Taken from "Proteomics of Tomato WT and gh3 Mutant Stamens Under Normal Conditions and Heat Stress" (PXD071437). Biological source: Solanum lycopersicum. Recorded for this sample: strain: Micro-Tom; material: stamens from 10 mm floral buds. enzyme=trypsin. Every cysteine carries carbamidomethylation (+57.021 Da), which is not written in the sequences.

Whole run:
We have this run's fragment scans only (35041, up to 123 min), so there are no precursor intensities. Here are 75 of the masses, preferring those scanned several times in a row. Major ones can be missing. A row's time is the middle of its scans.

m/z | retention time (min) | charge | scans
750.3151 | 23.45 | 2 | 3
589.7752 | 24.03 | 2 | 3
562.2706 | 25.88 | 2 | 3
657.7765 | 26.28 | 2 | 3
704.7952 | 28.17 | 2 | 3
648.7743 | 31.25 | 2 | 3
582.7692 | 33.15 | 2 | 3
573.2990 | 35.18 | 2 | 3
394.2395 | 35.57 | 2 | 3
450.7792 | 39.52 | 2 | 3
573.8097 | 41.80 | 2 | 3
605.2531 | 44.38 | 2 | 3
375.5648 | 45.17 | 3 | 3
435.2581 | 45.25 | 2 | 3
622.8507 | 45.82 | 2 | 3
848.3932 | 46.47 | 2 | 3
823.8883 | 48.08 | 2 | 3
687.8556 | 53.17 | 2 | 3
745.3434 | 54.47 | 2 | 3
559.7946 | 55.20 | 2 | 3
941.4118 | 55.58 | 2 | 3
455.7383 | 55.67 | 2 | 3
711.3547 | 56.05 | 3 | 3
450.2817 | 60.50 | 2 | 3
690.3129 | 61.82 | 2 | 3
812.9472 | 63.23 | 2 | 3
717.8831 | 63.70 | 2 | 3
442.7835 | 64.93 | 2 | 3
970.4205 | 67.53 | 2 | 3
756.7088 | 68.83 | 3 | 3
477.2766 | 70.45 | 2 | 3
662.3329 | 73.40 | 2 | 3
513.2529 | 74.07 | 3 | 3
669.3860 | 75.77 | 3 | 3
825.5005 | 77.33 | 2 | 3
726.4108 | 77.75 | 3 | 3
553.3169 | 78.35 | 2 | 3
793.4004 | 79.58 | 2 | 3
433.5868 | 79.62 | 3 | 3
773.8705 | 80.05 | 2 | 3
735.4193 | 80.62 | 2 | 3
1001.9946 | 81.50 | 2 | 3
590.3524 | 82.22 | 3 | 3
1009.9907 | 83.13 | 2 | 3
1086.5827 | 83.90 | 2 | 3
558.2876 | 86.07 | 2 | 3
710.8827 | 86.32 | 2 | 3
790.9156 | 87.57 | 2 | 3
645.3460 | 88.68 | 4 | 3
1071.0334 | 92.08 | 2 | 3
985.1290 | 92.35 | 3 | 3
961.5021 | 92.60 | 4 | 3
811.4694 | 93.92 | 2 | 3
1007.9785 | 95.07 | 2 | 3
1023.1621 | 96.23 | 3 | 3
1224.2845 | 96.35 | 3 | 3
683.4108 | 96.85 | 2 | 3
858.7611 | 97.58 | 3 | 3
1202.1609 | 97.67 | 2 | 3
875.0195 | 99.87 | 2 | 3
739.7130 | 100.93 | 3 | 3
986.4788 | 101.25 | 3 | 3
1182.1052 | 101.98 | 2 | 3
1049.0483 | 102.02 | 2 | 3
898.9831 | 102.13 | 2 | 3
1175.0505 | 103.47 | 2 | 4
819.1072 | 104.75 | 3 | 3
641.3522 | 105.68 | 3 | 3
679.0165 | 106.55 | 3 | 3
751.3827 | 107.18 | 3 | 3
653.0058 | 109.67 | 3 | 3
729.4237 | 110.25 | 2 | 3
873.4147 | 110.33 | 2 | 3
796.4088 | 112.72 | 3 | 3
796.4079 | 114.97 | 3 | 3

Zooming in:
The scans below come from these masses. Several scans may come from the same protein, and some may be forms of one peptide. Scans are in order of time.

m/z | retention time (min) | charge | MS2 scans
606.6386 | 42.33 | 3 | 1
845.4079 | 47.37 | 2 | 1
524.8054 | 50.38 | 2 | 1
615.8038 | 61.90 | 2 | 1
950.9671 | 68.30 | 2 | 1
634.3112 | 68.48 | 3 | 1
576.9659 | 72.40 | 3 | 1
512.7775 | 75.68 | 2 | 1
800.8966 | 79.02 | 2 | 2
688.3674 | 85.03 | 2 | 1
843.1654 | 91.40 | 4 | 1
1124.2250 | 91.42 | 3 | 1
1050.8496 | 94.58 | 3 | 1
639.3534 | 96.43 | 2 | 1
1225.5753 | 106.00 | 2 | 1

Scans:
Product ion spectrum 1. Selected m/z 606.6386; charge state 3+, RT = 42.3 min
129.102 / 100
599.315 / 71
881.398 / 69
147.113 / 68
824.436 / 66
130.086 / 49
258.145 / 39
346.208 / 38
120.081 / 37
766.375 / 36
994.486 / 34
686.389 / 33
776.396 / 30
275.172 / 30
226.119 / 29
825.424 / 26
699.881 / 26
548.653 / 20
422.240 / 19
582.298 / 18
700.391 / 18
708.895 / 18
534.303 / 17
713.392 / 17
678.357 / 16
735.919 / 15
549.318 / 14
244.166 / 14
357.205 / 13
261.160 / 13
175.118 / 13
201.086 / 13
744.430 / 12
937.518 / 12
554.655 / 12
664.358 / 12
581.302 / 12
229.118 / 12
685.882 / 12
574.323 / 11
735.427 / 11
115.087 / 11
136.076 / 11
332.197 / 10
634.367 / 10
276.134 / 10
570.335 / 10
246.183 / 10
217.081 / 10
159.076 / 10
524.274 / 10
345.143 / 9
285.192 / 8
Interpretation: KGVEQGPQIDSEQFQK
Posterior probability: 99%
Protein: Aldehyde dehydrogenase family 2 member B7a (ALDH2B7a, A0A3Q7FSE5)
Ions assigned: 120.08: Imm-F; 129.10: y1-H2O; 130.09: y1-NH3; 147.11: y1; 217.08: internal SE; 226.12: internal PQ; 229.12: internal VE; 258.15: y2-NH3; 275.17: y2; 276.13: internal QF; 285.19: b3; 345.14: internal SEQ; 422.24: y3; 581.30: b6-H2O; 599.32: b6; 678.36: b7-H2O; 766.38: y6; 881.40: y7; 937.52: b9; 994.49: y8

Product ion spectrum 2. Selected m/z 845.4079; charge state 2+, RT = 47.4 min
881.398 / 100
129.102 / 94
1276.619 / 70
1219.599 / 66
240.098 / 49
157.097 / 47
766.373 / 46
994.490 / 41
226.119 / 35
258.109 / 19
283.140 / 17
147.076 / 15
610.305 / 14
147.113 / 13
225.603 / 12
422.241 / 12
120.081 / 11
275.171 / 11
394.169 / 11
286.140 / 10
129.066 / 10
Relative to scan 1, the neutral mass is about 128.09 Da lighter. The peaks in common include that scan's y1, y2, y3, y6, y7 and y8. Moved by the same mass: that scan's b3 to 157.10 (b2 here).
Interpretation: GVEQGPQIDSEQFQK
Posterior probability: 99%
Protein: Aldehyde dehydrogenase family 2 member B7a (ALDH2B7a, A0A3Q7FSE5)
Ions assigned: 120.08: Imm-F; 129.10: a2; 147.11: y1; 157.10: b2; 226.12: internal PQ; 240.10: internal EQ-H2O; 258.11: internal EQ; 275.17: y2; 283.14: internal QGP; 286.14: b3; 422.24: y3; 610.31: y10^2; 766.37: y6; 881.40: y7; 994.49: y8; 1219.60: y10; 1276.62: y11

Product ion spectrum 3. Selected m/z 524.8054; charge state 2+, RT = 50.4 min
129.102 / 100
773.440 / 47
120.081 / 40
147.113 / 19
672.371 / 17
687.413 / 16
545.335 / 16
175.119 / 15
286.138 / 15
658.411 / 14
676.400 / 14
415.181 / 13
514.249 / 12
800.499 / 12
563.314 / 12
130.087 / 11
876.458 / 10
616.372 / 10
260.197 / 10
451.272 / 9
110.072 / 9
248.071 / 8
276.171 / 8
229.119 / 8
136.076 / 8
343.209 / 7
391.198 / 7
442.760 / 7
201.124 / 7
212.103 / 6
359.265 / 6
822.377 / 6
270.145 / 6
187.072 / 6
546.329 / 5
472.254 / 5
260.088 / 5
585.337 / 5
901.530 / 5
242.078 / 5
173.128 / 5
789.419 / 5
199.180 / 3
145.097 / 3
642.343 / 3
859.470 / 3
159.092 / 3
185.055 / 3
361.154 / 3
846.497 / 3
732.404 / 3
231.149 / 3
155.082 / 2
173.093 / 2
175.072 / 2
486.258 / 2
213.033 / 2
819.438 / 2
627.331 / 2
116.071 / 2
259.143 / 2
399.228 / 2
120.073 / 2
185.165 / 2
Interpretation: FKDIGEVIK
Posterior probability: 99%
Protein: Aldehyde dehydrogenase family 2 member B7a (ALDH2B7a, A0A3Q7FSE5)
Ions assigned: 120.08: Imm-F; 129.10: y1-H2O; 130.09: y1-NH3; 147.11: y1; 259.14: b2-NH3; 260.20: y2; 276.17: b2; 286.14: internal DIG; 359.27: y3; 391.20: b3; 399.23: internal IGEV; 415.18: internal DIGE; 442.76: y8-NH3^2; 451.27: y8^2; 545.34: y5; 658.41: y6; 773.44: y7; 789.42: b7; 901.53: y8

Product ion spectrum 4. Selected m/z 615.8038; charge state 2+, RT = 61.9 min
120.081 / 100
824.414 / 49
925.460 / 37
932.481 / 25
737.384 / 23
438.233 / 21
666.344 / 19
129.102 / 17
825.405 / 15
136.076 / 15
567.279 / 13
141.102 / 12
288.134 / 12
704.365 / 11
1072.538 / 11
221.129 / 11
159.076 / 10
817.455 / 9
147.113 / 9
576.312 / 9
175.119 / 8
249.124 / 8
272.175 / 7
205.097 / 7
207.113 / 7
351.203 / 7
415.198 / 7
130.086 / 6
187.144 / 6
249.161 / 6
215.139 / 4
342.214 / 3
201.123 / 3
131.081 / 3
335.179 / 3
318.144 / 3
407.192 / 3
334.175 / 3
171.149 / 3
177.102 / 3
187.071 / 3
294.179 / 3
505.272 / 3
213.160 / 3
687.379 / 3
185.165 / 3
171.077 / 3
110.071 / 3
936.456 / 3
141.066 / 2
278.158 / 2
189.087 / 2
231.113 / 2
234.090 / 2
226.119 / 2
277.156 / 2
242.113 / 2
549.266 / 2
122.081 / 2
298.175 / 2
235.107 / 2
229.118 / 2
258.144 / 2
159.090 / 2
Interpretation: ASFTSAVESGFK
Posterior probability: 99%
Protein: Uncharacterized protein (LOC101255180, A0A3Q7JC72)
Ions assigned: 120.08: Imm-F; 129.10: y1-H2O; 130.09: y1-NH3; 131.08: a2; 141.07: b2-H2O; 147.11: y1; 159.08: b2; 171.08: internal TS-H2O; 177.10: internal GF-CO; 189.09: internal TS; 201.12: internal VE-CO; 205.10: internal GF; 207.11: internal SF-CO; 221.13: internal FT-CO; 229.12: internal VE; 231.11: internal FT-H2O; 235.11: internal SF; 249.12: internal FT; 258.14: internal SAV; 277.16: y2-NH3; 288.13: b3-H2O; 294.18: y2; 334.18: y3-NH3; 351.20: y3; 407.19: b4; 438.23: y4; 549.27: y5-H2O; 567.28: y5; 666.34: y6; 737.38: y7; 824.41: y8; 925.46: y9; 1072.54: y10

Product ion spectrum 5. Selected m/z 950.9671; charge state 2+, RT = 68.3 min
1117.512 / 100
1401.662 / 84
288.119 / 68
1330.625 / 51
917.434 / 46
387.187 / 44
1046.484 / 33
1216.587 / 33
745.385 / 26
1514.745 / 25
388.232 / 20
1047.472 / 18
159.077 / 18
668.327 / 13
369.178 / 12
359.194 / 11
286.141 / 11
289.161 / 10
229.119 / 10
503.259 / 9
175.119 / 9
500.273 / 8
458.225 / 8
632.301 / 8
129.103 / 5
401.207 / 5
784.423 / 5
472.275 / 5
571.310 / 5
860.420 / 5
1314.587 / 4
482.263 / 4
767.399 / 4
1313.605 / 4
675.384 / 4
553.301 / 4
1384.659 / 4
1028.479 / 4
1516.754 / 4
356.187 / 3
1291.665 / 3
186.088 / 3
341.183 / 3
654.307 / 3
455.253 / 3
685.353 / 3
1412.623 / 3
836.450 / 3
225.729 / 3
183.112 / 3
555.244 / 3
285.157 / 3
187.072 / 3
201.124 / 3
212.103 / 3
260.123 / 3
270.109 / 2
Interpretation: TGEVIANVAEGDLEDVNR
Posterior probability: 99%
Protein: Aldehyde dehydrogenase family 2 member B7a (ALDH2B7a, A0A3Q7FSE5)
Ions assigned: 159.08: b2; 175.12: y1; 186.09: internal AN; 187.07: internal GE; 201.12: internal EV-CO; 229.12: internal EV; 260.12: a3; 270.11: b3-H2O; 285.16: internal ANV; 286.14: internal GEV; 288.12: b3; 289.16: y2; 359.19: a4; 369.18: b4-H2O; 387.19: b4; 388.23: y3; 472.28: a5; 482.26: b5-H2O; 500.27: b5; 503.26: y4; 553.30: b6-H2O; 571.31: b6; 632.30: y5; 668.33: b7-NH3; 685.35: b7; 745.39: y6; 767.40: b8-NH3; 784.42: b8; 860.42: y7; 917.43: y8; 1046.48: y9; 1117.51: y10; 1216.59: y11; 1313.61: y12-NH3; 1330.63: y12; 1401.66: y13; 1514.75: y14

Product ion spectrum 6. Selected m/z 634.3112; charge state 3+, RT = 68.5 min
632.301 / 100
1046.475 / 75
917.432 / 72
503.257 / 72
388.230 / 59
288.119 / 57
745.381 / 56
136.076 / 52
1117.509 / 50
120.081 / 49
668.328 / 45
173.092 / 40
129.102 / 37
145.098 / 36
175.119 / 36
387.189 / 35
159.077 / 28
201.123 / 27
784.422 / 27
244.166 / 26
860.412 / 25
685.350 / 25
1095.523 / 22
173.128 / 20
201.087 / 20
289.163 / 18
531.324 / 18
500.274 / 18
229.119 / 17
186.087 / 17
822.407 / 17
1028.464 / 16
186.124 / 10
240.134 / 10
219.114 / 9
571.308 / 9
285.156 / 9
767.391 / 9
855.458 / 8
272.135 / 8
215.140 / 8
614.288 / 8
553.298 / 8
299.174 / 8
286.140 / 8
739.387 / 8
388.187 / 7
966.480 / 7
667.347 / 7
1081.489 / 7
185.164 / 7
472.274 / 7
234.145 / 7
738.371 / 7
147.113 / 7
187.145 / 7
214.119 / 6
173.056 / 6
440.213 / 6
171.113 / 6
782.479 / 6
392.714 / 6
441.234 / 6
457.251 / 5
The same neutral mass as scan 5, at another charge and at about the same time. The peaks in common include scan 5's y3, y4, y5, y6, y7, y8, y9 and y10.
Interpretation: TGEVIANVAEGDLEDVNR
Posterior probability: 99%
Protein: Aldehyde dehydrogenase family 2 member B7a (ALDH2B7a, A0A3Q7FSE5)
Ions assigned: 159.08: b2; 171.11: internal VA; 173.06: internal GD; 173.09: internal AE-CO; 175.12: y1; 186.09: internal AN; 186.12: internal NV-CO; 201.09: internal AE; 201.12: internal EV-CO; 214.12: internal NV; 229.12: internal EV; 272.14: y2-NH3; 285.16: internal ANV; 286.14: internal GEV; 288.12: b3; 289.16: y2; 299.17: internal IAN; 387.19: b4; 388.23: y3; 472.27: a5; 500.27: b5; 503.26: y4; 553.30: b6-H2O; 571.31: b6; 614.29: y5-H2O; 632.30: y5; 667.35: b7-H2O; 668.33: b7-NH3; 685.35: b7; 745.38: y6; 767.39: b8-NH3; 784.42: b8; 855.46: b9; 860.41: y7; 917.43: y8; 966.48: b10-H2O; 1028.46: y9-H2O; 1046.48: y9; 1117.51: y10

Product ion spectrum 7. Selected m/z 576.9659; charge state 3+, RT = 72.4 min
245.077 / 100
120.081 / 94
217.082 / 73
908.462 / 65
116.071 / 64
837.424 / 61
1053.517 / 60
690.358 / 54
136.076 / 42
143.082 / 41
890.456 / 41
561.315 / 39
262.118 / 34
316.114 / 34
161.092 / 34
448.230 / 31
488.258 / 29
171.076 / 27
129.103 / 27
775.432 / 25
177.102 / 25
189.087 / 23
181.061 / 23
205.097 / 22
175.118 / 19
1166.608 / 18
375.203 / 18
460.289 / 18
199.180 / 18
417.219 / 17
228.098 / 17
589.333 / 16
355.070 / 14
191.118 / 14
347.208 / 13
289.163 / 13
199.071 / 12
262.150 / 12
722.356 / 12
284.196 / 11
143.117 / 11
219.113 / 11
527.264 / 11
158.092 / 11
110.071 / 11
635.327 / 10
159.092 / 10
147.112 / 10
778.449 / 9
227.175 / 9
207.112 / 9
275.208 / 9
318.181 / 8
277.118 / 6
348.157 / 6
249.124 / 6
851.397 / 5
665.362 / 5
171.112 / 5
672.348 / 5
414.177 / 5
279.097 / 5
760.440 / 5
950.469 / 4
Interpretation: STGFGLIYDSVENAKK
Posterior probability: 99%
Protein: 40S ribosomal protein S24 (LOC101253000, A0A3Q7H5S4)
Ions assigned: 120.08: Imm-F; 129.10: y1-H2O; 136.08: Imm-Y; 147.11: y1; 161.09: a2; 171.08: b2-H2O; 189.09: b2; 228.10: b3-H2O; 262.12: internal GFG; 275.21: y2; 284.20: internal GLI; 318.18: internal FGL; 375.20: internal GFGL; 460.29: y4; 527.26: y9^2; 589.33: y5; 775.43: y7; 890.46: y8; 1053.52: y9; 1166.61: y10

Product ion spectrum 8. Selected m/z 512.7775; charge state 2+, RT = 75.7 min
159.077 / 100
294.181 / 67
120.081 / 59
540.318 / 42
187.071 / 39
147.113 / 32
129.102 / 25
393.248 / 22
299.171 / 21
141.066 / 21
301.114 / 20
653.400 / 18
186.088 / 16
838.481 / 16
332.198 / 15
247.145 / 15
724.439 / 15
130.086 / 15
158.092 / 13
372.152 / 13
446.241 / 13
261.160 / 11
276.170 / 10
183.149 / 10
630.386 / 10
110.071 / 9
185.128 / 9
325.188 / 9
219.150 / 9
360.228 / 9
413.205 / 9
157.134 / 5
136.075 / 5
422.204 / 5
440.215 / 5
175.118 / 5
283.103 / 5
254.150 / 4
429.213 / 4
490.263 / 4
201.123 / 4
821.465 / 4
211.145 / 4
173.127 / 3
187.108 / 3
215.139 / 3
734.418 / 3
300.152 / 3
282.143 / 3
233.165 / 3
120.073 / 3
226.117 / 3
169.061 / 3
Interpretation: DANAIFVFK
Posterior probability: 99%
Protein: a variant or close relative of 40S ribosomal protein S24 (LOC101253000, A0A3Q7H5S4)
Ions assigned: 120.08: Imm-F; 129.10: y1-H2O; 130.09: y1-NH3; 147.11: y1; 157.13: internal AI-CO; 158.09: internal AN-CO; 159.08: a2; 169.06: b2-H2O; 185.13: internal AI; 186.09: internal AN; 187.07: b2; 219.15: internal FV-CO; 233.17: internal IF-CO; 247.15: internal FV; 261.16: internal IF; 276.17: y2-H2O; 283.10: b3-H2O; 294.18: y2; 299.17: internal NAI; 301.11: b3; 332.20: internal AIF; 360.23: internal IFV; 372.15: b4; 393.25: y3; 446.24: internal NAIF; 540.32: y4; 653.40: y5; 724.44: y6; 838.48: y7

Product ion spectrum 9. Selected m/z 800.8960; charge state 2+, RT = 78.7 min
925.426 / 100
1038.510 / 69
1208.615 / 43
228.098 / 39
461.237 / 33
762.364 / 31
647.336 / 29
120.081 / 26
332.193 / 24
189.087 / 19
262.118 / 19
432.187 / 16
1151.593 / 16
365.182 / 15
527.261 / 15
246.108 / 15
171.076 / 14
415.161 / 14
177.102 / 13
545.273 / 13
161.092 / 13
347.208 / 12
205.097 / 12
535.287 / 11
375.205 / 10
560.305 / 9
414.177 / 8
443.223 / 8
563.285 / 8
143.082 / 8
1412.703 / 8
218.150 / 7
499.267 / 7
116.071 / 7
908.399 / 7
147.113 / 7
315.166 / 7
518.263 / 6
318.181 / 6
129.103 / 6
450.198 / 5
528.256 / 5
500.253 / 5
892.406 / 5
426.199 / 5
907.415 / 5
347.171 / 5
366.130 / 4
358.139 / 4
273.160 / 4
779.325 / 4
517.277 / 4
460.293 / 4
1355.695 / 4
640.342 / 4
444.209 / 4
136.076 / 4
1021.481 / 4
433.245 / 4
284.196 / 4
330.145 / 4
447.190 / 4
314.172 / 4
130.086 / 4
Relative to scan 7, this peptide measures about 128.10 Da lighter. Shared peaks include scan 7's b2 and y1. Moved by the same mass: that scan's y4 to 332.19 (y3 here), y5 to 461.24 (y4 here), y7 to 647.34 (y6 here), y8 to 762.36 (y7 here), y9 to 925.43 (y8 here).
Interpretation: STGFGLIYDSVENAK
Posterior probability: 99%
Protein: 40S ribosomal protein S24 (LOC101253000, A0A3Q7H5S4)
Ions assigned: 120.08: Imm-F; 129.10: y1-H2O; 130.09: y1-NH3; 136.08: Imm-Y; 147.11: y1; 161.09: a2; 171.08: b2-H2O; 177.10: internal GF-CO; 189.09: b2; 205.10: internal GF; 218.15: y2; 228.10: b3-H2O; 246.11: b3; 262.12: internal GFG; 284.20: internal GLI; 315.17: y3-NH3; 318.18: internal FGL; 332.19: y3; 366.13: internal YDS; 375.21: internal GFGL; 432.19: b5-H2O; 443.22: y4-H2O; 444.21: y4-NH3; 450.20: b5; 461.24: y4; 535.29: a6; 545.27: b6-H2O; 560.31: y5; 563.29: b6; 647.34: y6; 762.36: y7; 907.42: y8-H2O; 908.40: y8-NH3; 925.43: y8; 1021.48: y9-NH3; 1038.51: y9; 1151.59: y10; 1208.62: y11; 1355.70: y12; 1412.70: y13

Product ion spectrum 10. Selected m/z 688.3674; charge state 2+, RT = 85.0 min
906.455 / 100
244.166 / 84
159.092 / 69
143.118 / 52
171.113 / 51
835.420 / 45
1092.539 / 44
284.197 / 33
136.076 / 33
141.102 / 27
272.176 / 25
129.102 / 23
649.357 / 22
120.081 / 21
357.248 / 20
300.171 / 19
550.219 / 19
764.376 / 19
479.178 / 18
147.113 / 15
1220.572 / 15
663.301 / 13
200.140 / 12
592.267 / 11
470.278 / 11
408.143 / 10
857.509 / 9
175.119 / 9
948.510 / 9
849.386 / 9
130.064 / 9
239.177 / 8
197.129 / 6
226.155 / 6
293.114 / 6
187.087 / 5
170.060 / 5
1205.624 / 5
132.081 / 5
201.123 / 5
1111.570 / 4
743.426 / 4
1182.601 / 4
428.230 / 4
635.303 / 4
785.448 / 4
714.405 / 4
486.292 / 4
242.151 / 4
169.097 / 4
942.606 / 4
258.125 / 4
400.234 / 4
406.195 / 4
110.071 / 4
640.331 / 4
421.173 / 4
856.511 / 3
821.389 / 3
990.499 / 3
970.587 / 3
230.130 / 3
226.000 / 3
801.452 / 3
Interpretation: GILWAADYELPK
Posterior probability: 99%
Protein: Uncharacterized protein (LOC101255180, A0A3Q7JC72)
Ions assigned: 129.10: y1-H2O; 136.08: Imm-Y; 143.12: a2; 147.11: y1; 159.09: Imm-W; 171.11: b2; 226.16: y2-H2O; 230.13: internal WA-CO; 244.17: y2; 258.13: internal WA; 272.18: internal LW-CO; 284.20: b3; 293.11: internal YE; 300.17: internal LW; 357.25: y3; 406.20: internal YEL; 408.14: internal DYE; 421.17: internal AADY; 470.28: b4; 479.18: internal ADYE; 486.29: y4; 649.36: y5; 764.38: y6; 835.42: y7; 906.46: y8; 1092.54: y9; 1205.62: y10

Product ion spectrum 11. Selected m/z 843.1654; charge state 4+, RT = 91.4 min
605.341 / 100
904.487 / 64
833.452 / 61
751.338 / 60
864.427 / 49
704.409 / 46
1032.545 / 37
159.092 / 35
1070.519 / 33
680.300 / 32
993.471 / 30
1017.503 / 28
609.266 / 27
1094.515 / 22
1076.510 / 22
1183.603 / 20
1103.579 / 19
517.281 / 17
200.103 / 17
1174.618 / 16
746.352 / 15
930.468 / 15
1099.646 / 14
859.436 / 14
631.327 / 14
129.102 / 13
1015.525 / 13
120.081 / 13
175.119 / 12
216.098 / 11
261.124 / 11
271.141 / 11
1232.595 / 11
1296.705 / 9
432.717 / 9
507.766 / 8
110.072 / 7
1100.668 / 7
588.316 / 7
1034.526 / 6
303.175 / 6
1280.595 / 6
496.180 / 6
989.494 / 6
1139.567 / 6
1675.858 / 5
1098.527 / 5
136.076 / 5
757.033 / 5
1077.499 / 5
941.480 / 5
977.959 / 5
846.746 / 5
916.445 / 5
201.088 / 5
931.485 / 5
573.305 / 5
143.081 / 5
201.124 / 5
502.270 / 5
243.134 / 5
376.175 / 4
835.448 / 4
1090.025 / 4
Interpretation: HNDEIAALETWDNGKPYLQAAQAEVPSFVR
Posterior probability: 99%
Protein: Aldehyde dehydrogenase family 2 member B7a (ALDH2B7a, A0A3Q7FSE5)
Ions assigned: 110.07: Imm-H; 120.08: Imm-F; 136.08: Imm-Y; 143.08: internal AA; 159.09: Imm-W; 175.12: y1; 200.10: internal QA; 201.09: internal AE; 243.13: internal EI; 261.12: internal PY; 271.14: internal QAA; 303.18: y5^2; 376.18: b7^2; 432.72: b8^2; 496.18: b4; 502.27: internal PYLQ; 507.77: y9-H2O^2; 573.31: internal PYLQA; 588.32: y5-NH3; 605.34: y5; 609.27: b5; 680.30: b6; 704.41: y6; 751.34: b7; 833.45: y7; 864.43: b8; 904.49: y8; 977.96: b17^2; 993.47: b9; 1015.53: y9-NH3; 1032.55: y9; 1076.51: b10-H2O; 1077.50: b10-NH3; 1090.03: b19-NH3^2; 1094.52: b10; 1098.53: b19^2; 1103.58: y10; 1174.62: y11; 1280.60: b11; 1675.86: y15
Probable co-eluting peptide: IAEFHTELELLSQSALDNPCIK [z=3] - 517.28: y4; 631.33: y5; 746.35: y6; 859.44: y7; 930.47: y8; 941.48: b8; 1017.50: y9; 1070.52: b9; 1183.60: b10; 1232.60: y11

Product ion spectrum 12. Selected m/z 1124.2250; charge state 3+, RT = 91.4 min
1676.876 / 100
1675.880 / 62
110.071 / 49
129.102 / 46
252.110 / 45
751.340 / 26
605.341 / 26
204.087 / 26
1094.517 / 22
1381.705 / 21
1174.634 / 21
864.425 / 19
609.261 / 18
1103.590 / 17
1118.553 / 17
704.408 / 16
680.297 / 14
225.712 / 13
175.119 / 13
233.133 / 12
Interpretation: HNDEIAALETWDNGKPYLQAAQAEVPSFVR as its M+1 isotope
Posterior probability: 75%
Could also be: HNDEIAALETWDN[Deamidated]GKPYLQAAQAEVPSFVR (15%)
Protein: Aldehyde dehydrogenase family 2 member B7a (ALDH2B7a, A0A3Q7FSE5)
Ions assigned (best match): 110.07: Imm-H; 175.12: y1; 252.11: b2; 605.34: y5; 609.26: b5; 680.30: b6; 704.41: y6; 751.34: b7; 864.43: b8; 1094.52: b10; 1103.59: y10; 1174.63: y11; 1675.88: y15; 1676.88: y15 isotope

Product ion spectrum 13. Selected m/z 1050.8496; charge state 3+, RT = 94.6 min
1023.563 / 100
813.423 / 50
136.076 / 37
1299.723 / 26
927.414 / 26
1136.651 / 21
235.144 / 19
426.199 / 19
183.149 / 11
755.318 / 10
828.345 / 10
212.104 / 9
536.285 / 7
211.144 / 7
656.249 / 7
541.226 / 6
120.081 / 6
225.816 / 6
Interpretation: VYGSYEEVVDDPNVDAVYLPLPTSLHMK
Posterior probability: 60%
Protein: Uncharacterized protein (LOC101255180, A0A3Q7JC72), if the peptide is right
Ions assigned: 136.08: Imm-Y; 183.15: internal LP-CO; 211.14: internal LP; 212.10: internal PN; 235.14: a2; 426.20: internal DPNV; 536.29: internal PTSLH; 813.42: y7; 828.35: b7; 927.41: b8; 1023.56: y9; 1136.65: y10; 1299.72: y11

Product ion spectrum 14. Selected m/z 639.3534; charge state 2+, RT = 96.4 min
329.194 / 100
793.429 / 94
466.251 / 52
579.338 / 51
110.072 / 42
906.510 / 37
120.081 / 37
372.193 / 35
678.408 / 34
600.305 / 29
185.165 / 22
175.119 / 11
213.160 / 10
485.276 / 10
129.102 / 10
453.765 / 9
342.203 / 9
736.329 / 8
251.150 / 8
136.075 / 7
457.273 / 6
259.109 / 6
Interpretation: [Gln->pyro-Glu]-QFIIDVLHPGR
Posterior probability: 99%
Protein: 40S ribosomal protein S24 (LOC101253000, A0A3Q7H5S4)
Ions assigned: 110.07: Imm-H; 120.08: Imm-F; 175.12: y1; 185.17: internal VL-CO; 213.16: internal VL; 251.15: internal LH; 259.11: b2; 329.19: y3; 342.20: internal IID; 372.19: b3; 453.77: y8^2; 466.25: y4; 485.28: b4; 579.34: y5; 600.31: b5; 678.41: y6; 793.43: y7; 906.51: y8

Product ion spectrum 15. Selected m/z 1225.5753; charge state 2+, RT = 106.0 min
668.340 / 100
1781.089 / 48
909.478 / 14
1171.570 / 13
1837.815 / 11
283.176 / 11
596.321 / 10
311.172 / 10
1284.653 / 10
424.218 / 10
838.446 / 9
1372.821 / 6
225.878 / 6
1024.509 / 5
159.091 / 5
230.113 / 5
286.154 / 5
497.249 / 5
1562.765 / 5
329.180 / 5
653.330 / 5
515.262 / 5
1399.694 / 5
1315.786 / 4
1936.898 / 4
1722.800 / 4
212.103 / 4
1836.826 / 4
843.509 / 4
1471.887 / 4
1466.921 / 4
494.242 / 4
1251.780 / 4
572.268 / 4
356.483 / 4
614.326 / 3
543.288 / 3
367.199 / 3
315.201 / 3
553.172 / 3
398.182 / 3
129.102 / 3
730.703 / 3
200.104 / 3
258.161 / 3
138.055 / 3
Interpretation: AGTVWVNCYDIFDAGIPFGGYK
Posterior probability: 99%
Protein: Aldehyde dehydrogenase family 2 member B7a (ALDH2B7a, A0A3Q7FSE5)
Ions assigned: 129.10: y1-H2O; 159.09: Imm-W; 212.10: b3-H2O; 230.11: b3; 258.16: internal VW-CO; 286.15: internal VW; 311.17: b4-H2O; 329.18: b4; 367.20: y3; 424.22: y4; 497.25: b5-H2O; 515.26: b5; 553.17: internal NCYD; 596.32: b6-H2O; 614.33: b6; 668.34: y6; 838.45: y8; 909.48: y9; 1024.51: y10; 1171.57: y11; 1284.65: y12; 1399.69: y13; 1562.77: y14; 1722.80: y15; 1836.83: y16
Probable co-eluting peptide: AQGVDTVPVLVGPVSYLLLSKPAK [z=2] - 200.10: b2; 315.20: y3; 572.27: b6; 1372.82: y13; 1471.89: y14; 1781.09: y17

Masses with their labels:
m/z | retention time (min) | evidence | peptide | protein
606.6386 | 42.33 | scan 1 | KGVEQGPQIDSEQFQK | ALDH2B7a
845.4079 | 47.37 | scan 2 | GVEQGPQIDSEQFQK | ALDH2B7a
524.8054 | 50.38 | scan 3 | FKDIGEVIK | ALDH2B7a
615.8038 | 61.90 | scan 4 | ASFTSAVESGFK | Uncharacterized protein (A0A3Q7JC72)
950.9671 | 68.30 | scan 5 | TGEVIANVAEGDLEDVNR | ALDH2B7a
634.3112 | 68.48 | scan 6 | TGEVIANVAEGDLEDVNR | ALDH2B7a
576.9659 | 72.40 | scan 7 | STGFGLIYDSVENAKK | 40S ribosomal protein S24 (A0A3Q7H5S4)
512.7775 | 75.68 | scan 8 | DANAIFVFK | a variant or close relative of 40S ribosomal protein S24 (A0A3Q7H5S4)
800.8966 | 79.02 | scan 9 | STGFGLIYDSVENAK | 40S ribosomal protein S24 (A0A3Q7H5S4)
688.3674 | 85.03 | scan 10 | GILWAADYELPK | Uncharacterized protein (A0A3Q7JC72)
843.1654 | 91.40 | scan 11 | HNDEIAALETWDNGKPYLQAAQAEVPSFVR | ALDH2B7a
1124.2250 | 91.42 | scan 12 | HNDEIAALETWDNGKPYLQAAQAEVPSFVR as its M+1 isotope (uncertain) | ALDH2B7a
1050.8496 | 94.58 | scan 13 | VYGSYEEVVDDPNVDAVYLPLPTSLHMK (uncertain) | Uncharacterized protein (A0A3Q7JC72), if the peptide is right
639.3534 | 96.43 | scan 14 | [Gln->pyro-Glu]-QFIIDVLHPGR | 40S ribosomal protein S24 (A0A3Q7H5S4)
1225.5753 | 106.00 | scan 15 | AGTVWVNCYDIFDAGIPFGGYK | ALDH2B7a

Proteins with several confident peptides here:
- Scans 1, 2, 3, 5, 6, 11, 12 and 15: 6 peptides of Aldehyde dehydrogenase family 2 member B7a (ALDH2B7a, A0A3Q7FSE5). These scans cover residues 79-96, 132-161, 371-386, 444-452 and 482-503 of its 535 residues.
- Scans 4 and 10: 2 peptides of Uncharacterized protein (LOC101255180, A0A3Q7JC72). These scans cover residues 194-205 and 273-284 of its 360 residues. Scan 13 may belong here too.
- Scans 7, 8, 9 and 14: 4 peptides of 40S ribosomal protein S24 (LOC101253000, A0A3Q7H5S4) or of its close relatives.